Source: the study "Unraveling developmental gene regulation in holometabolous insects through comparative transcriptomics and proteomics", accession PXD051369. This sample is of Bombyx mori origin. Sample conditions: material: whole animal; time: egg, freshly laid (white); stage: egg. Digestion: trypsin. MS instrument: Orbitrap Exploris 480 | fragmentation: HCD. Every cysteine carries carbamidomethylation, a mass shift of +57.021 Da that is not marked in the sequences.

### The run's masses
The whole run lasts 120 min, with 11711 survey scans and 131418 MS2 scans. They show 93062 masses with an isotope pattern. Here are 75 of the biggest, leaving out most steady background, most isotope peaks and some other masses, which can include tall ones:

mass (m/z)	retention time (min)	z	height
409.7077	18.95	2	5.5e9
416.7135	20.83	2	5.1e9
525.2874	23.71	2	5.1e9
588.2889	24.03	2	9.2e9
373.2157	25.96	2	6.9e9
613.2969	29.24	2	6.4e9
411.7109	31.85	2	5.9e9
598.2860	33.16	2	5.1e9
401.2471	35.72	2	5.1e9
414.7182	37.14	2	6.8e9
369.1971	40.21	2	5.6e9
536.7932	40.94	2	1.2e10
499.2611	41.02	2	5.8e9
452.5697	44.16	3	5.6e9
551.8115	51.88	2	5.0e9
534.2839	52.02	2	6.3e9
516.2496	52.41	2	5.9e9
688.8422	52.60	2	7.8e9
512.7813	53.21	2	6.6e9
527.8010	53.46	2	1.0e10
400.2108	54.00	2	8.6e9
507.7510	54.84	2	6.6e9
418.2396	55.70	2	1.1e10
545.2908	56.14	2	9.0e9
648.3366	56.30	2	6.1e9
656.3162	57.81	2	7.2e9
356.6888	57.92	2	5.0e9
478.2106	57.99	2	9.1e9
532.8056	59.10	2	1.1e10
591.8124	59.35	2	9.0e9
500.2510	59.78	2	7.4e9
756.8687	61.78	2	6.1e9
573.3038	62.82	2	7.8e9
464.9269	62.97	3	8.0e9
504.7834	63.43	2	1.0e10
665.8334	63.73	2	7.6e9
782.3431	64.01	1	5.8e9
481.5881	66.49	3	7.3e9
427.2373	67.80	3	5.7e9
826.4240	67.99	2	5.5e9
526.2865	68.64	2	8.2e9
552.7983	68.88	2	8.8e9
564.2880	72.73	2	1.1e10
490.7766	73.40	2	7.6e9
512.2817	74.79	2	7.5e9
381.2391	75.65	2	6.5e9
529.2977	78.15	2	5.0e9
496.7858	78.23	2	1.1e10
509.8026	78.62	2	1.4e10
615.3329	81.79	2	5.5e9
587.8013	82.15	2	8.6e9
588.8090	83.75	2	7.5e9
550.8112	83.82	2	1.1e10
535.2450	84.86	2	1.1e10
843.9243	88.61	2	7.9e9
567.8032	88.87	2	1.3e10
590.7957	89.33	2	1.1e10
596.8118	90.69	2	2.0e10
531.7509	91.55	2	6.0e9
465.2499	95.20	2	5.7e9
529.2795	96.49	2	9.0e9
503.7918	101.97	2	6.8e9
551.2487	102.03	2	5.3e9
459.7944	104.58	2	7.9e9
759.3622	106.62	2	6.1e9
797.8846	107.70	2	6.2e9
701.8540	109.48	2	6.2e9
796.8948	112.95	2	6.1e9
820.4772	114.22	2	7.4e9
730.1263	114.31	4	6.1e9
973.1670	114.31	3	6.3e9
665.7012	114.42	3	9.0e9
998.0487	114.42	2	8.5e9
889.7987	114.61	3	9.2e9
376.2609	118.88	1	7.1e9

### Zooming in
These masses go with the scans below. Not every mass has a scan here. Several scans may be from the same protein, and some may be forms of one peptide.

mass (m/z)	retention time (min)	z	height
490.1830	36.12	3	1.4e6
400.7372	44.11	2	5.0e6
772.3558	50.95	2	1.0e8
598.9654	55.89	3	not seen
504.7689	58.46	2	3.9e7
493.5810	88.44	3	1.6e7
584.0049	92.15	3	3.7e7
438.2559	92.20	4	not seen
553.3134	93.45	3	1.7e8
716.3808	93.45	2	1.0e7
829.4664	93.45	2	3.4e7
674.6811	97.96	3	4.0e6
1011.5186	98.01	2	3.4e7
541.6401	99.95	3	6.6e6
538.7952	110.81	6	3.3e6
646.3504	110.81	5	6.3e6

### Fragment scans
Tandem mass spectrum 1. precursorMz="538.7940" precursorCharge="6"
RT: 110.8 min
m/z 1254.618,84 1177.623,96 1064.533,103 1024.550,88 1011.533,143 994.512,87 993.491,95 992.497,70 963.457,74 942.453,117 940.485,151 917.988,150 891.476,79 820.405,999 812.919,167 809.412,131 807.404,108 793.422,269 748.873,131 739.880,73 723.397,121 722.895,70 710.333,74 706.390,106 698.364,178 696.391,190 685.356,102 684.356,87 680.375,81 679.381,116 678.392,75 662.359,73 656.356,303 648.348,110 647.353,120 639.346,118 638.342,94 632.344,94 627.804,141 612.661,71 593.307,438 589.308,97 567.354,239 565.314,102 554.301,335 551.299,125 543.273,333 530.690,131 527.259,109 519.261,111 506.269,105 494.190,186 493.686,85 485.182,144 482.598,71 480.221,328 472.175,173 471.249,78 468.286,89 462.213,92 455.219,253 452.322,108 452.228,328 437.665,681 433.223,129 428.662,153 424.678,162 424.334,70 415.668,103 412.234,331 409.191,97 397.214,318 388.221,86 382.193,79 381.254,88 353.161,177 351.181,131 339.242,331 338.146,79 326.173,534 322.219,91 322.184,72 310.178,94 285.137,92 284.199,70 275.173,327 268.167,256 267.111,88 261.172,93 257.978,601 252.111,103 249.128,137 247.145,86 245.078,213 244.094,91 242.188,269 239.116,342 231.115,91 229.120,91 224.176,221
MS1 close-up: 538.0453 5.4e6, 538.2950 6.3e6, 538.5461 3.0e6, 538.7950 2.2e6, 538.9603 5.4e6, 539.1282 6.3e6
Candidate peptides:
  KLPLDEFVTHNVPLKEINEAFHLMHAGK	0.99
Source protein: S-(hydroxymethyl)glutathione dehydrogenase (733095, A0A8R2QUW6)
Peaks accounted for: 224.176 = b2-H2O+, 242.188 = b2+, 275.173 = y3+, 322.219 = b3-NH3+, 326.173 = int PLD, 339.242 = b3+, 351.181 = int HNV, 353.161 = int THN, 382.193 = int HLM, 397.214 = y7++, 412.234 = y4+, 452.228 = int VTHN, 452.322 = b4+, 455.219 = int PLDE, 468.286 = int PLKE, 506.269 = y9++, 543.273 = y5+, 567.354 = b5+, 627.804 = y11++, 639.346 = b11-NH3++, 656.356 = y6+, 678.392 = b6-H2O+, 679.381 = b6-NH3+, 684.356 = y12++, 696.391 = b6+, 739.880 = y13-H2O++, 748.873 = y13++, 793.422 = y7+, 812.919 = y14++, 917.988 = y16++, 940.485 = y8+, 994.512 = y9-NH3+, 1011.533 = y9+, 1024.550 = y18++, 1254.618 = y11+
Apparently also in the isolation window: EHAAALLPAVLASVHDPFYK [z=4] - 267.111 = b2+, 310.178 = y2+, 338.146 = b3+, 480.221 = b5+, 554.301 = y4+, 593.307 = b6+, 706.390 = b7+

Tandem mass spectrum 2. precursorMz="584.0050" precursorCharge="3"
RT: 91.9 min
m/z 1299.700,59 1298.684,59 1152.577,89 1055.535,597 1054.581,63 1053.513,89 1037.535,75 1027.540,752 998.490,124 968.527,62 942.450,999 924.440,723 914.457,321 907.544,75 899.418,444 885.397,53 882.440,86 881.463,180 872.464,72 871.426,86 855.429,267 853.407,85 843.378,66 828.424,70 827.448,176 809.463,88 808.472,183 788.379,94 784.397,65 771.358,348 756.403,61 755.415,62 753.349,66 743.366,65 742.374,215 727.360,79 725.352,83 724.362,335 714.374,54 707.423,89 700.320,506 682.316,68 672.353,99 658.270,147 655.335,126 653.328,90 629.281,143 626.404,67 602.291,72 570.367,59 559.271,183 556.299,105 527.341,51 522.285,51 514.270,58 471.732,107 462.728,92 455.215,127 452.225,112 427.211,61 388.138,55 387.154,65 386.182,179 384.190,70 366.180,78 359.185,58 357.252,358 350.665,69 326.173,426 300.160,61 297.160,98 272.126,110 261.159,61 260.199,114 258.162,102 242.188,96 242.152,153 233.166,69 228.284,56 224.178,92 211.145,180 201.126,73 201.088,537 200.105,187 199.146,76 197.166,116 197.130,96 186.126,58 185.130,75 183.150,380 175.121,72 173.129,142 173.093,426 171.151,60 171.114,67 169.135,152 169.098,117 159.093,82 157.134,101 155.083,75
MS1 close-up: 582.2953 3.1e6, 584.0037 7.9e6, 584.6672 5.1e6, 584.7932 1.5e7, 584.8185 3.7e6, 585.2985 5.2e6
Candidate peptides:
  KLPLDEFVTHNVPLK	0.90
Source protein: S-(hydroxymethyl)glutathione dehydrogenase (733095, A0A8R2QUW6)
Peaks accounted for: 224.178 = b2-H2O+, 242.188 = b2+, 260.199 = y2+, 357.252 = y3+, 570.367 = y5+, 707.423 = y6+, 808.472 = y7+, 907.544 = y8+, 1298.684 = y11+

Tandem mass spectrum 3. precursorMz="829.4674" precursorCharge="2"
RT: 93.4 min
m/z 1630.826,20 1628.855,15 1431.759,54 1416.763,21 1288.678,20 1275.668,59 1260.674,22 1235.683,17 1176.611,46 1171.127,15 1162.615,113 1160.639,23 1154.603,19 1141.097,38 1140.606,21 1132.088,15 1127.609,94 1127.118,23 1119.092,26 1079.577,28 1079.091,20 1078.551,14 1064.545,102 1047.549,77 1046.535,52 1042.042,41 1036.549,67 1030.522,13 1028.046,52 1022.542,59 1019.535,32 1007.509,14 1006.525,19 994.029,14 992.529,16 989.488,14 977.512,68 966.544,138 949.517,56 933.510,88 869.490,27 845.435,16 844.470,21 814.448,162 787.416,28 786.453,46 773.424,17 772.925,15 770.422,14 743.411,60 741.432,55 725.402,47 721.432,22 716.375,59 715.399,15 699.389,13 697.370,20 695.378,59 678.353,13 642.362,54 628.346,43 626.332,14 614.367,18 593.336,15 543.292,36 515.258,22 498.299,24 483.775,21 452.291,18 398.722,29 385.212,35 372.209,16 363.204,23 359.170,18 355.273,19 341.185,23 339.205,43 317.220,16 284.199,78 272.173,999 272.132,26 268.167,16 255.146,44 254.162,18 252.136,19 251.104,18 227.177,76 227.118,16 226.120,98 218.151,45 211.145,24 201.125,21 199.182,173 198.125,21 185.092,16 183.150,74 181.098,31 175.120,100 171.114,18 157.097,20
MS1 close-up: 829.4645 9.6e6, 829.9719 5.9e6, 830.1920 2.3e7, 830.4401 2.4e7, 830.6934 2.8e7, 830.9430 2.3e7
Candidate peptides:
  IIGVDINPDKFEVAK	0.99
Source protein: S-(hydroxymethyl)glutathione dehydrogenase (733095, A0A8R2QUW6)
Peaks accounted for: 199.182 = a2+, 201.125 = y2-NH3+, 218.151 = y2+, 227.177 = b2+, 284.199 = b3+, 317.220 = y3+, 498.299 = b5+, 593.336 = y5+, 721.432 = y6+, 772.925 = y14++, 773.424 = y14++ isotope, 933.510 = y8+, 1030.522 = y9-NH3+, 1047.549 = y9+, 1160.639 = y10+, 1275.668 = y11+, 1431.759 = y13+
Apparently also in the isolation window: SRDIAVTAYSPLGSPDRPGAAPTAPQLLQDPR [z=4] - 175.120 = y1+, 272.173 = y2+, 359.170 = b3+, 515.258 = y4+, 543.292 = b5+, 628.346 = y5+, 642.362 = b6+, 741.432 = y6+, 743.411 = b7+, 814.448 = b8+, 869.490 = y7+, 966.544 = y8+, 977.512 = b9+, 1064.545 = b10+, 1235.683 = y11+, 1630.826 = b16+

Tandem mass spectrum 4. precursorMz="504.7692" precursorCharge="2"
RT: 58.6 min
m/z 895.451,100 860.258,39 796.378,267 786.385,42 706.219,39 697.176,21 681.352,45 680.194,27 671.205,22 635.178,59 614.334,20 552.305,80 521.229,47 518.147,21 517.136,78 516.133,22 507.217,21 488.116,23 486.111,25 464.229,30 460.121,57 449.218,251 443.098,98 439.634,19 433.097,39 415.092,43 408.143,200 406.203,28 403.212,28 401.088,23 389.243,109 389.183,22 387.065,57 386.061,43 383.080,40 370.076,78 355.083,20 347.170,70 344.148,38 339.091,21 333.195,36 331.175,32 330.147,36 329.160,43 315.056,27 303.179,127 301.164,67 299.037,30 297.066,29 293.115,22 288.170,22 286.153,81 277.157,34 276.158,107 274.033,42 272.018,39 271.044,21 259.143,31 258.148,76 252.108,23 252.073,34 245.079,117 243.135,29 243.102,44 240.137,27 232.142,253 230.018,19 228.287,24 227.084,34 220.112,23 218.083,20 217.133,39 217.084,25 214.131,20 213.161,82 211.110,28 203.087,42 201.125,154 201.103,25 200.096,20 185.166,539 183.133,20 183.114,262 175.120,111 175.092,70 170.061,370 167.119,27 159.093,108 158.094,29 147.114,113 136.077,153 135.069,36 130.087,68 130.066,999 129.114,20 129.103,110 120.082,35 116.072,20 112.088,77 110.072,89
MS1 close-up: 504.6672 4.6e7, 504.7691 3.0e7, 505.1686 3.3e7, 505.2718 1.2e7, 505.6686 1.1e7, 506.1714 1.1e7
Candidate peptides:
  LVDEYLEK	0.99
Source protein: S-(hydroxymethyl)glutathione dehydrogenase (733095, A0A8R2QUW6)
Peaks accounted for: 129.103 = y1-H2O+, 130.087 = y1-NH3+, 136.077 = Imm-Y, 147.114 = y1+, 185.166 = a2+, 213.161 = b2+, 258.148 = y2-H2O+, 276.158 = y2+, 344.148 = int VDE, 389.243 = y3+, 406.203 = int EYL, 408.143 = int DEY, 507.217 = int VDEY, 521.229 = int DEYL, 552.305 = y4+, 681.352 = y5+, 796.378 = y6+, 895.451 = y7+

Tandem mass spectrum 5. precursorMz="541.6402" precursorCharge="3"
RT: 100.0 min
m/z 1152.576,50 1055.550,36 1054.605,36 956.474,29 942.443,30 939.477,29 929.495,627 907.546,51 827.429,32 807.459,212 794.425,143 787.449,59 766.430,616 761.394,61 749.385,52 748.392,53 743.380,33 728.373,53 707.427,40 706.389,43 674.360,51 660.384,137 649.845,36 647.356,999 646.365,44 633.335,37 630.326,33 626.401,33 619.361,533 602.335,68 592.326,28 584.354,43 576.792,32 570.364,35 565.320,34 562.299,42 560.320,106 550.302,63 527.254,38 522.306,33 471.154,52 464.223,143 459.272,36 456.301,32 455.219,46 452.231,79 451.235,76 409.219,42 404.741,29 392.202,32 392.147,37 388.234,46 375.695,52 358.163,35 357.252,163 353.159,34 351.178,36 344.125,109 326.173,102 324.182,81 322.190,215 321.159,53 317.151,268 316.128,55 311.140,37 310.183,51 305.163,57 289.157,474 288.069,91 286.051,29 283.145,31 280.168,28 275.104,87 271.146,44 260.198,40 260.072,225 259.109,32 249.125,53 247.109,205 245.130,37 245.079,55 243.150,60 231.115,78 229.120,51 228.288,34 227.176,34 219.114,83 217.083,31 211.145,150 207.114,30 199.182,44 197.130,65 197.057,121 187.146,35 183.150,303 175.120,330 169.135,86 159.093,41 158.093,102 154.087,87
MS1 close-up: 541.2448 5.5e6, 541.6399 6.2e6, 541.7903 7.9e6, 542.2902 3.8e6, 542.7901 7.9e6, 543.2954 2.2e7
Candidate peptides:
  LPLDEFVTHNVPLK picked at isotope +1	0.90
Source protein: S-(hydroxymethyl)glutathione dehydrogenase (733095, A0A8R2QUW6)
Peaks accounted for: 183.150 = a2+, 211.145 = b2+, 260.198 = y2+, 357.252 = y3+, 404.741 = y7++, 570.364 = y5+, 592.326 = y10++, 633.335 = b11++, 649.845 = y11++, 706.389 = y12++, 707.427 = y6+, 907.546 = y8+, 1054.605 = y9+

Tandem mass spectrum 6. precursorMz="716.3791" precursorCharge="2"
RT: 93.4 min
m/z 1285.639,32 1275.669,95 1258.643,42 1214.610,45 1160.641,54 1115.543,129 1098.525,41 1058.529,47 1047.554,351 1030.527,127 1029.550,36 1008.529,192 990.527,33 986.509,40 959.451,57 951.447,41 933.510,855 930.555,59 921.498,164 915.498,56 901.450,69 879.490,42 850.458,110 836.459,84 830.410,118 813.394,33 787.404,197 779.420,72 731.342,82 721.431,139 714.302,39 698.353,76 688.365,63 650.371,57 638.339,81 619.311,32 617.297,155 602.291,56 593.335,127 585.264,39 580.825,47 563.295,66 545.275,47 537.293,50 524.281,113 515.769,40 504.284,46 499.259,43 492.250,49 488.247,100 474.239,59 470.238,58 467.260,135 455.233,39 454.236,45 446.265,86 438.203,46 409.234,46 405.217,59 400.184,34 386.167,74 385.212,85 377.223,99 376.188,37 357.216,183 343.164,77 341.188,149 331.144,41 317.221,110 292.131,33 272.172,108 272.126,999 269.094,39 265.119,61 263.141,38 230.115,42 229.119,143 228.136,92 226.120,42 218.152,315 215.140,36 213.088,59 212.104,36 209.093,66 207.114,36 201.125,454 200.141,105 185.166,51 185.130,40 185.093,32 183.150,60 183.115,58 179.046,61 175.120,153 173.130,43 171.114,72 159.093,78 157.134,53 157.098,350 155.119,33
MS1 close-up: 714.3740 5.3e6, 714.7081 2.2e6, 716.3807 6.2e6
Compared with scan 3, the neutral mass is about 226.18 Da lighter. The two peak together, so the shorter may have broken off the longer in the ion source. Recurring here: scan 3's y2+, y3+, y5+, y6+, y8+, y9+, y10+ and y11+. Shifted by that mass: scan 3's b5+ to 272.126 (b3+ here).
Candidate peptides:
  GVDINPDKFEVAK	0.99
Source protein: S-(hydroxymethyl)glutathione dehydrogenase (733095, A0A8R2QUW6)
Peaks accounted for: 157.098 = b2+, 171.114 = int VA, 185.093 = int PD-CO, 200.141 = y2-H2O+, 201.125 = y2-NH3+, 212.104 = int NP, 213.088 = int PD, 218.152 = y2+, 228.136 = int IN, 229.119 = int DI, 272.126 = b3+, 317.221 = y3+, 343.164 = int DIN, 357.216 = a4+, 376.188 = int FEV, 385.212 = b4+, 405.217 = int KFE, 446.265 = y4+, 467.260 = y8++, 499.259 = b5+, 504.284 = int KFEV, 515.769 = y9-NH3++, 524.281 = y9++, 580.825 = y10++, 593.335 = y5+, 617.297 = int PDKFE, 638.339 = y11++, 721.431 = y6+, 836.459 = y7+, 915.498 = y8-H2O+, 933.510 = y8+, 986.509 = b9+, 1029.550 = y9-H2O+, 1030.527 = y9-NH3+, 1047.554 = y9+, 1098.525 = b10-NH3+, 1115.543 = b10+, 1160.641 = y10+, 1214.610 = b11+, 1258.643 = y11-NH3+, 1275.669 = y11+

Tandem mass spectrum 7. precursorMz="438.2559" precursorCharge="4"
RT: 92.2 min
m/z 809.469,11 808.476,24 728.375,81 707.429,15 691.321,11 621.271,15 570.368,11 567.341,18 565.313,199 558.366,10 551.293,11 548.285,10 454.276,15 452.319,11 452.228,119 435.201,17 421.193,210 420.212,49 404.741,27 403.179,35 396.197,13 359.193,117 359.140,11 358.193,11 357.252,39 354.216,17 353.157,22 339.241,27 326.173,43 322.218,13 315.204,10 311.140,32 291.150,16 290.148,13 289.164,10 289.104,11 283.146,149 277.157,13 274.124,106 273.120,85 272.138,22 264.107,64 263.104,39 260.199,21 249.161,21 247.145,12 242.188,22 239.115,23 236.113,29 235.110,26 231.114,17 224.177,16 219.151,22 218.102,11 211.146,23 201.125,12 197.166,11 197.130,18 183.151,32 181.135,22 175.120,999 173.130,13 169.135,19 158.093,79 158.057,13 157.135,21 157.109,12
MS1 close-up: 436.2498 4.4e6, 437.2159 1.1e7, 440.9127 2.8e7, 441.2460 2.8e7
The same neutral mass as scan 2, at another charge and at about the same time. Recurring here: that scan's b2+, y2+, y3+, y5+, y6+ and y7+.
Candidate peptides:
  KLPLDEFVTHNVPLK	0.90
Source protein: S-(hydroxymethyl)glutathione dehydrogenase (733095, A0A8R2QUW6)
Peaks accounted for: 224.177 = b2-H2O+, 242.188 = b2+, 260.199 = y2+, 322.218 = b3-NH3+, 339.241 = b3+, 354.216 = y6++, 357.252 = y3+, 404.741 = y7++, 452.319 = b4+, 454.276 = y8++, 570.368 = y5+, 707.429 = y6+, 808.476 = y7+

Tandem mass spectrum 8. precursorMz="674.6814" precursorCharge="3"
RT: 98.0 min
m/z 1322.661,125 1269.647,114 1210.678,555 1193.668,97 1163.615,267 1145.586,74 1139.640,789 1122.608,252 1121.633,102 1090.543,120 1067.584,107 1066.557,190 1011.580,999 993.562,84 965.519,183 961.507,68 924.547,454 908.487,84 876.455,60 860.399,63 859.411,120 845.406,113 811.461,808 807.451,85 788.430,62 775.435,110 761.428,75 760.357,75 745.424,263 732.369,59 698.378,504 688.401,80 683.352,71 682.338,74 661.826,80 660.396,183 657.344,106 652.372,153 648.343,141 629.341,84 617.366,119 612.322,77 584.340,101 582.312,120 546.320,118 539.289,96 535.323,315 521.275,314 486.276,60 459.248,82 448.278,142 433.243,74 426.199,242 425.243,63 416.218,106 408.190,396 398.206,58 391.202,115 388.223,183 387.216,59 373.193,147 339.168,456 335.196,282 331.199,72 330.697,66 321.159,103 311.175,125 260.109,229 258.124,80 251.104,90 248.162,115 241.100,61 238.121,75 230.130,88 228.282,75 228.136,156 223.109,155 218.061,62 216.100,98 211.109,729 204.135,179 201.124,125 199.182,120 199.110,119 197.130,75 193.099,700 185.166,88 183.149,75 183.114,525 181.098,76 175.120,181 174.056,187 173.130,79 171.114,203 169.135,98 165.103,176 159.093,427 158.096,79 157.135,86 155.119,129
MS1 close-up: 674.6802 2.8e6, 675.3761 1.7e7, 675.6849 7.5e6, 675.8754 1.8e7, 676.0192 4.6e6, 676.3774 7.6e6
Candidate peptides:
  VCLLGCGVPTGYGAALNTAK	0.90
Source protein: S-(hydroxymethyl)glutathione dehydrogenase (733095, A0A8R2QUW6)
Peaks accounted for: 201.124 = y2-NH3+, 260.109 = b2+, 373.193 = b3+, 416.218 = y4-NH3+, 433.243 = y4+, 486.276 = b4+, 546.320 = y5+, 582.312 = y12++, 617.366 = y6+, 688.401 = y7+, 745.424 = y8+, 760.357 = b7+, 859.411 = b8+, 908.487 = y9+, 965.519 = y10+, 1066.557 = y11+, 1145.586 = y12-H2O+, 1163.615 = y12+

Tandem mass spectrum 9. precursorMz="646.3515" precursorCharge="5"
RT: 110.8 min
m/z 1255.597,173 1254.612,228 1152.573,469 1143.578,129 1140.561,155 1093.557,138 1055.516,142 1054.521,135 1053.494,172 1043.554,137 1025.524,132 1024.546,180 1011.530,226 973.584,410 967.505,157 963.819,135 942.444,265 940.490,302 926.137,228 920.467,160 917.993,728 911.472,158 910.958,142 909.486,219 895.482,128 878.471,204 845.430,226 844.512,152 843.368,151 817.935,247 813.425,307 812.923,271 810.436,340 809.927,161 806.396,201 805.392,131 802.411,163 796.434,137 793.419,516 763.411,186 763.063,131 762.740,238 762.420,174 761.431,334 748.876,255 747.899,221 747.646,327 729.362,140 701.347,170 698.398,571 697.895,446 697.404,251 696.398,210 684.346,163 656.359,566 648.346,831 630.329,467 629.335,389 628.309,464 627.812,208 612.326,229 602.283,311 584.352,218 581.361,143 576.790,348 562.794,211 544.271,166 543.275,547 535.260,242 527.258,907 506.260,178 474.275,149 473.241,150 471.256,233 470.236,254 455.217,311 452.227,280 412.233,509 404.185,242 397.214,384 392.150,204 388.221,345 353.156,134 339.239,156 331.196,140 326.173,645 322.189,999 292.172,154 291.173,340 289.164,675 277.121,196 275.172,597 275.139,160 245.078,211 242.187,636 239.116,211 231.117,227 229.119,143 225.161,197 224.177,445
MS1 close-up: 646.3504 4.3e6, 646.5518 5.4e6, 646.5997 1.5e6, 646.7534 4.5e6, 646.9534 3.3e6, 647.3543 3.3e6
Same neutral mass as scan 1, in a different charge state and at about the same time. The peaks in common include that scan's y9++, y11+, y11++, y12++, y13++, y14++, y16++ and y18++.
Candidate peptides:
  KLPLDEFVTHNVPLKEINEAFHLMHAGK	0.99
Source protein: S-(hydroxymethyl)glutathione dehydrogenase (733095, A0A8R2QUW6)
Peaks accounted for: 224.177 = b2-H2O+, 225.161 = b2-NH3+, 242.187 = b2+, 275.172 = y3+, 326.173 = int PLD, 339.239 = b3+, 353.156 = int THN, 392.150 = int DEF, 397.214 = y7++, 412.233 = y4+, 452.227 = int VTHN, 455.217 = int PLDE, 506.260 = y9++, 543.275 = y5+, 602.283 = int PLDEF, 612.326 = y16+++, 627.812 = y11++, 656.359 = y6+, 684.346 = y12++, 696.398 = b6+, 748.876 = y13++, 762.740 = y20+++, 763.411 = b20+++, 793.419 = y7+, 812.923 = y14++, 813.425 = y14++ isotope, 909.486 = y16-NH3++, 917.993 = y16++, 926.137 = y24+++, 940.490 = y8+, 963.819 = y25+++, 1011.530 = y9+, 1024.546 = y18++, 1140.561 = y10+, 1254.612 = y11+

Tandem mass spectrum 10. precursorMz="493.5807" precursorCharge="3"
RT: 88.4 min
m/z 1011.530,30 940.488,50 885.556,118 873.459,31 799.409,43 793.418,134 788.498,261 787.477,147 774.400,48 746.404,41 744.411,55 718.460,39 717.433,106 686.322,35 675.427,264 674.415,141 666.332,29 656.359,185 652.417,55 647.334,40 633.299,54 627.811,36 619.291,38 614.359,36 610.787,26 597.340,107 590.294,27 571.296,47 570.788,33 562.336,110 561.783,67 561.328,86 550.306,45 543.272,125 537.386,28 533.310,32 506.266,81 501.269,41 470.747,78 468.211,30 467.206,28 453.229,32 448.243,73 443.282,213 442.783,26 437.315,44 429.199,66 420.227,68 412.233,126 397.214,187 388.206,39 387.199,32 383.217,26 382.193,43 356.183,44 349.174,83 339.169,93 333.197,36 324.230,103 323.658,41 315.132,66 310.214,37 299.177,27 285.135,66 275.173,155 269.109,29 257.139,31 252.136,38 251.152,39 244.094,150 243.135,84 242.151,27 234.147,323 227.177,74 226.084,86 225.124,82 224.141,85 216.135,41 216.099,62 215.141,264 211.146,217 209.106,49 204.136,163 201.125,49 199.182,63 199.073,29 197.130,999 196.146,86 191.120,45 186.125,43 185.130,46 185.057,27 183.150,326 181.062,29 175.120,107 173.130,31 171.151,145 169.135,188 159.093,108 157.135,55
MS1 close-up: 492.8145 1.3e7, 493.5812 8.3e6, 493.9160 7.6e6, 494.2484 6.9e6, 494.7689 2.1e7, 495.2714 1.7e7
Compared with scan 1, the neutral mass is about 1749.00 Da lighter. The peaks in common include that scan's y5+, y6+, y7+, y7++, y8+, y9+, y9++ and y11++.
Candidate peptides:
  (pyro)-EINEAFHLMHAGK	0.70
Source protein: S-(hydroxymethyl)glutathione dehydrogenase (733095, A0A8R2QUW6), if the peptide is right
Peaks accounted for: 186.125 = y2-H2O+, 197.130 = a2+, 204.136 = y2+, 225.124 = b2+, 275.173 = y3+, 315.132 = int NEA, 339.169 = b3+, 382.193 = int HLM, 397.214 = y7++, 412.233 = y4+, 453.229 = int LMHA, 468.211 = b4+, 470.747 = y8++, 506.266 = y9++, 543.272 = y5+, 561.783 = y10-H2O++, 570.788 = y10++, 619.291 = y11-NH3++, 627.811 = y11++, 656.359 = y6+, 686.322 = b6+, 793.418 = y7+, 940.488 = y8+, 1011.530 = y9+

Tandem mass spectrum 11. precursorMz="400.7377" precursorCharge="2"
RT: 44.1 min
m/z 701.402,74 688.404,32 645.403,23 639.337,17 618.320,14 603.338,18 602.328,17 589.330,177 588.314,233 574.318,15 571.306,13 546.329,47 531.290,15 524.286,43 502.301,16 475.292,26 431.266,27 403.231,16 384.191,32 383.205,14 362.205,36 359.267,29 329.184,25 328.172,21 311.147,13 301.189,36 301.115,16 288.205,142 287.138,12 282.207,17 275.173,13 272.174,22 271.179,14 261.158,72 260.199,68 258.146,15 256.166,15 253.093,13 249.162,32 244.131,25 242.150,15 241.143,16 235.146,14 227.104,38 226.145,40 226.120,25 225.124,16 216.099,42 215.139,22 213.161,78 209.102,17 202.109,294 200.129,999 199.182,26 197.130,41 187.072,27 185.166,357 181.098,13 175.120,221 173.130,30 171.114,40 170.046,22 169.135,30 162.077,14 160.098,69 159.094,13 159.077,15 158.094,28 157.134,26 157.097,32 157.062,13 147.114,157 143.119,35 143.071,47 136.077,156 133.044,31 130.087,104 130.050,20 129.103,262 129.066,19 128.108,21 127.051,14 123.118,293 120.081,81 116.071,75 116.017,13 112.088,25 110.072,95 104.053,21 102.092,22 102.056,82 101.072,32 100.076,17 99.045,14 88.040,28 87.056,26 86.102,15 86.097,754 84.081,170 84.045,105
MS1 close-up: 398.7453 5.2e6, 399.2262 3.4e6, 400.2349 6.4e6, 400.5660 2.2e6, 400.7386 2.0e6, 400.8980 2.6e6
Candidate peptides:
  VLGQDLR	0.99
Source protein: Glyoxylate reductase/hydroxypyruvate reductase (A0A8R1WG92)
Peaks accounted for: 84.045 = Imm-Q-NH3, 86.097 = Imm-L/I, 88.040 = Imm-D, 101.072 = Imm-Q, 112.088 = Imm-R-NH3, 158.094 = y1-NH3+, 175.120 = y1+, 185.166 = a2+, 213.161 = b2+, 271.179 = y2-NH3+, 288.205 = y2+, 301.115 = int GQD, 403.231 = y3+, 531.290 = y4+, 588.314 = y5+, 701.402 = y6+

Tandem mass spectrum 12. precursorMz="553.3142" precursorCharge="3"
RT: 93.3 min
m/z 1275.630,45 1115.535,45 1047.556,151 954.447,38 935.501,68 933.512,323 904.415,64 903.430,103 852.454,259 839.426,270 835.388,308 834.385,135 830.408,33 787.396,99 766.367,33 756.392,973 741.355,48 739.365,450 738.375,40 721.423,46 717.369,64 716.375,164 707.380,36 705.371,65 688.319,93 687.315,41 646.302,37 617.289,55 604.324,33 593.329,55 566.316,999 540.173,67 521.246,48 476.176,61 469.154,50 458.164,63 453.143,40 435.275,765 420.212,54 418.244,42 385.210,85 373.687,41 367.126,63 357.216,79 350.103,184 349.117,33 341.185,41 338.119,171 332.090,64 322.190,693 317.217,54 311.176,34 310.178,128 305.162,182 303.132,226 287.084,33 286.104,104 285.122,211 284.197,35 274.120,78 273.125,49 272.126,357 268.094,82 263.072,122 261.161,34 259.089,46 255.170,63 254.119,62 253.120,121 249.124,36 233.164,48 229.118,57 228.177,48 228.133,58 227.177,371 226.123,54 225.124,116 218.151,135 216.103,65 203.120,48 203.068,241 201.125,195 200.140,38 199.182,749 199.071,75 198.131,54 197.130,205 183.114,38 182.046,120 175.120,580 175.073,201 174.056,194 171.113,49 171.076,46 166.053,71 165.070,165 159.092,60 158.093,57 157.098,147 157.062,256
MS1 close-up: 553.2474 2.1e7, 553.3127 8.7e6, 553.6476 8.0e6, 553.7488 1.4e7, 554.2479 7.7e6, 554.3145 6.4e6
The same neutral mass as scan 3, in a different charge state and at about the same time. Recurring here: scan 3's b2+, b3+, y2+, y3+, y5+, y6+, y8+ and y9+.
Candidate peptides:
  IIGVDINPDKFEVAK	0.99
Source protein: S-(hydroxymethyl)glutathione dehydrogenase (733095, A0A8R2QUW6)
Peaks accounted for: 199.182 = a2+, 200.140 = y2-H2O+, 201.125 = y2-NH3+, 218.151 = y2+, 227.177 = b2+, 284.197 = b3+, 317.217 = y3+, 593.329 = y5+, 707.380 = y13-H2O++, 716.375 = y13++, 721.423 = y6+, 933.512 = y8+, 1047.556 = y9+

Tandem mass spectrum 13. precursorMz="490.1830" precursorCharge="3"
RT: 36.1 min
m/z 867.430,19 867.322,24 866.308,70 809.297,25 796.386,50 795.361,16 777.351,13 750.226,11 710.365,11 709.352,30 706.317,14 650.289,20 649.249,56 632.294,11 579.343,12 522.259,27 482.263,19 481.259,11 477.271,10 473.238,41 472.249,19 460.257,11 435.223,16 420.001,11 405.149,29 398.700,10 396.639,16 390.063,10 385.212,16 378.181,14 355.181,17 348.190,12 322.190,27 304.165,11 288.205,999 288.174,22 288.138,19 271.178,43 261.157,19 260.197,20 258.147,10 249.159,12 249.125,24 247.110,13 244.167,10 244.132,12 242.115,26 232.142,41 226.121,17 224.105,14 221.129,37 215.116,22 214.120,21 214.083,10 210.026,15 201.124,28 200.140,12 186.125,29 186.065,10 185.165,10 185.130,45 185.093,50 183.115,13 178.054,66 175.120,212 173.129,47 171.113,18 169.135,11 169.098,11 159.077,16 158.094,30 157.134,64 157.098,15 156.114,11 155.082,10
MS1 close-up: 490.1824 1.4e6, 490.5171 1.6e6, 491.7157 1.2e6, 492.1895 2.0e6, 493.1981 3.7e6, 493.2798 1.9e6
Candidate peptides: not identified

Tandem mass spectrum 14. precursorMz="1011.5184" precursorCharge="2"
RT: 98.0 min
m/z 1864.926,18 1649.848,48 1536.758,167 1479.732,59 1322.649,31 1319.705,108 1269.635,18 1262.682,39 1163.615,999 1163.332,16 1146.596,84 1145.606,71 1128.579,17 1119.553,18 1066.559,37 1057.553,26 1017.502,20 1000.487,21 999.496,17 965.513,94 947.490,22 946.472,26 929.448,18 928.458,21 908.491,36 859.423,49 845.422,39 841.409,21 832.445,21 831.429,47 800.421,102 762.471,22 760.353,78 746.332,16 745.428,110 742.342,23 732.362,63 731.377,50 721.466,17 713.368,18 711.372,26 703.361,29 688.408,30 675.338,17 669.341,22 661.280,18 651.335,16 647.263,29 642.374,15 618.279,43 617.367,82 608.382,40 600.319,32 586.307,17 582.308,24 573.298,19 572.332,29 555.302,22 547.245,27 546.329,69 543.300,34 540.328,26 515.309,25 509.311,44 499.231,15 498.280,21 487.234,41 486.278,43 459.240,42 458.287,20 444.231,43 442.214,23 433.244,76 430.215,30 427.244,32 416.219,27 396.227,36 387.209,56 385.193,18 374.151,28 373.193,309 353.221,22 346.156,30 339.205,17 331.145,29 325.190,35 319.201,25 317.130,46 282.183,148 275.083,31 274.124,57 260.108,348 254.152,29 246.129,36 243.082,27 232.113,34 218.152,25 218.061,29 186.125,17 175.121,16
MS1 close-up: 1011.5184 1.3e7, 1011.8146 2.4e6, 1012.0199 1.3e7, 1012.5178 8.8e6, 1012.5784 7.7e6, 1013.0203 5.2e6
The same neutral mass as scan 8, at another charge and at about the same time. Recurring here: that scan's y6+, y7+, y8+, y9+, y10+, y11+, y12+ and y12++.
Candidate peptides:
  VCLLGCGVPTGYGAALNTAK	0.99
Source protein: S-(hydroxymethyl)glutathione dehydrogenase (733095, A0A8R2QUW6)
Peaks accounted for: 218.061 = int GC, 218.152 = y2+, 232.113 = a2+, 246.129 = int CL-CO, 254.152 = int GVP, 260.108 = b2+, 274.124 = int CL, 275.083 = int GCG, 317.130 = int CGV, 319.201 = y3+, 331.145 = int LGC, 373.193 = b3+, 374.151 = int GCGV, 387.209 = int CLL, 416.219 = y4-NH3+, 433.244 = y4+, 444.231 = int CLLG, 458.287 = a4+, 486.278 = b4+, 515.309 = a5+, 543.300 = b5+, 546.329 = y5+, 582.308 = y12++, 617.367 = y6+, 688.408 = y7+, 732.362 = a7+, 742.342 = b7-H2O+, 745.428 = y8+, 760.353 = b7+, 831.429 = a8+, 841.409 = b8-H2O+, 859.423 = b8+, 908.491 = y9+, 965.513 = y10+, 1066.559 = y11+, 1145.606 = y12-H2O+, 1146.596 = y12-NH3+, 1163.615 = y12+, 1262.682 = y13+, 1319.705 = y14+, 1479.732 = y15+, 1536.758 = y16+, 1649.848 = y17+

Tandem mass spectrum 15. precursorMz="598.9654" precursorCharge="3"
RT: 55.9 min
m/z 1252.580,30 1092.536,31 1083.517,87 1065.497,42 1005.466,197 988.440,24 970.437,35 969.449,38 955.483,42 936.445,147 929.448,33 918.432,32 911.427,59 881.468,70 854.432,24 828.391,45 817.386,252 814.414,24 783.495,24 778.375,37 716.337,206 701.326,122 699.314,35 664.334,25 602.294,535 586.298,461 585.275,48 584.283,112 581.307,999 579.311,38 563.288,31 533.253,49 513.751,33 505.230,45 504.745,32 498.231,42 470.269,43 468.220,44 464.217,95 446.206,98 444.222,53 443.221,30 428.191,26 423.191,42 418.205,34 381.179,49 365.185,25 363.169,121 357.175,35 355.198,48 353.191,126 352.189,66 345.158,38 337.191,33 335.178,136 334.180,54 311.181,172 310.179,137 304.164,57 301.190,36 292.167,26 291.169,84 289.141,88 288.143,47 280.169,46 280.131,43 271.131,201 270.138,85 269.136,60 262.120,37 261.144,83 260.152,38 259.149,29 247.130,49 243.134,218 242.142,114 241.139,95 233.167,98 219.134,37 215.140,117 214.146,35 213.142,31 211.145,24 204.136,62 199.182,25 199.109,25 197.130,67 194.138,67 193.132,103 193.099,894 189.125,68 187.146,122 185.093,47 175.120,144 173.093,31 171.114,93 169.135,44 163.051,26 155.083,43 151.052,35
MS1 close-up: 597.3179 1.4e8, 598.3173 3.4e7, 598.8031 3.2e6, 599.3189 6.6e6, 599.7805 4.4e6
Candidate peptides:
  ITATGVCHTDAYTLSGK	0.90
Source protein: S-(hydroxymethyl)glutathione dehydrogenase (733095, A0A8R2QUW6)
Peaks accounted for: 187.146 = a2+, 197.130 = b2-H2O+, 204.136 = y2+, 215.140 = b2+, 291.169 = y3+, 854.432 = y8+, 955.483 = y9+, 1092.536 = y10+, 1252.580 = y11+

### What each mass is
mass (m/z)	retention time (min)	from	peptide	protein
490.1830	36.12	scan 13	unknown	-
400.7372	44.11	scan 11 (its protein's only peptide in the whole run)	VLGQDLR	Glyoxylate reductase/hydroxypyruvate reductase (A0A8R1WG92) (rests on one peptide)
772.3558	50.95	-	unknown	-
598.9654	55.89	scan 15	ITATGVCHTDAYTLSGK	S-(hydroxymethyl)glutathione dehydrogenase (A0A8R2QUW6)
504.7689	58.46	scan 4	LVDEYLEK	S-(hydroxymethyl)glutathione dehydrogenase (A0A8R2QUW6)
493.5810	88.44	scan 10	(pyro)-EINEAFHLMHAGK (uncertain)	S-(hydroxymethyl)glutathione dehydrogenase (A0A8R2QUW6), if the peptide is right
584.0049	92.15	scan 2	KLPLDEFVTHNVPLK	S-(hydroxymethyl)glutathione dehydrogenase (A0A8R2QUW6)
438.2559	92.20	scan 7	KLPLDEFVTHNVPLK	S-(hydroxymethyl)glutathione dehydrogenase (A0A8R2QUW6)
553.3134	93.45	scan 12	IIGVDINPDKFEVAK	S-(hydroxymethyl)glutathione dehydrogenase (A0A8R2QUW6)
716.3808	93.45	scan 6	GVDINPDKFEVAK	S-(hydroxymethyl)glutathione dehydrogenase (A0A8R2QUW6)
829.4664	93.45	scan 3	IIGVDINPDKFEVAK	S-(hydroxymethyl)glutathione dehydrogenase (A0A8R2QUW6)
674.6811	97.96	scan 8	VCLLGCGVPTGYGAALNTAK	S-(hydroxymethyl)glutathione dehydrogenase (A0A8R2QUW6)
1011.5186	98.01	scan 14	VCLLGCGVPTGYGAALNTAK	S-(hydroxymethyl)glutathione dehydrogenase (A0A8R2QUW6)
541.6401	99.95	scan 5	LPLDEFVTHNVPLK picked at isotope +1	S-(hydroxymethyl)glutathione dehydrogenase (A0A8R2QUW6)
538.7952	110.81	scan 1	KLPLDEFVTHNVPLKEINEAFHLMHAGK	S-(hydroxymethyl)glutathione dehydrogenase (A0A8R2QUW6)
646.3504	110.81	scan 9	KLPLDEFVTHNVPLKEINEAFHLMHAGK	S-(hydroxymethyl)glutathione dehydrogenase (A0A8R2QUW6)

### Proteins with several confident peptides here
- Scans 1, 2, 3, 4, 5, 6, 7, 8, 9, 12, 14 and 15: 8 peptides of S-(hydroxymethyl)glutathione dehydrogenase (733095, A0A8R2QUW6). These scans cover residues 52-68, 182-201, 232-246 and 344-379 of its 387 residues. Scan 10 may belong here too.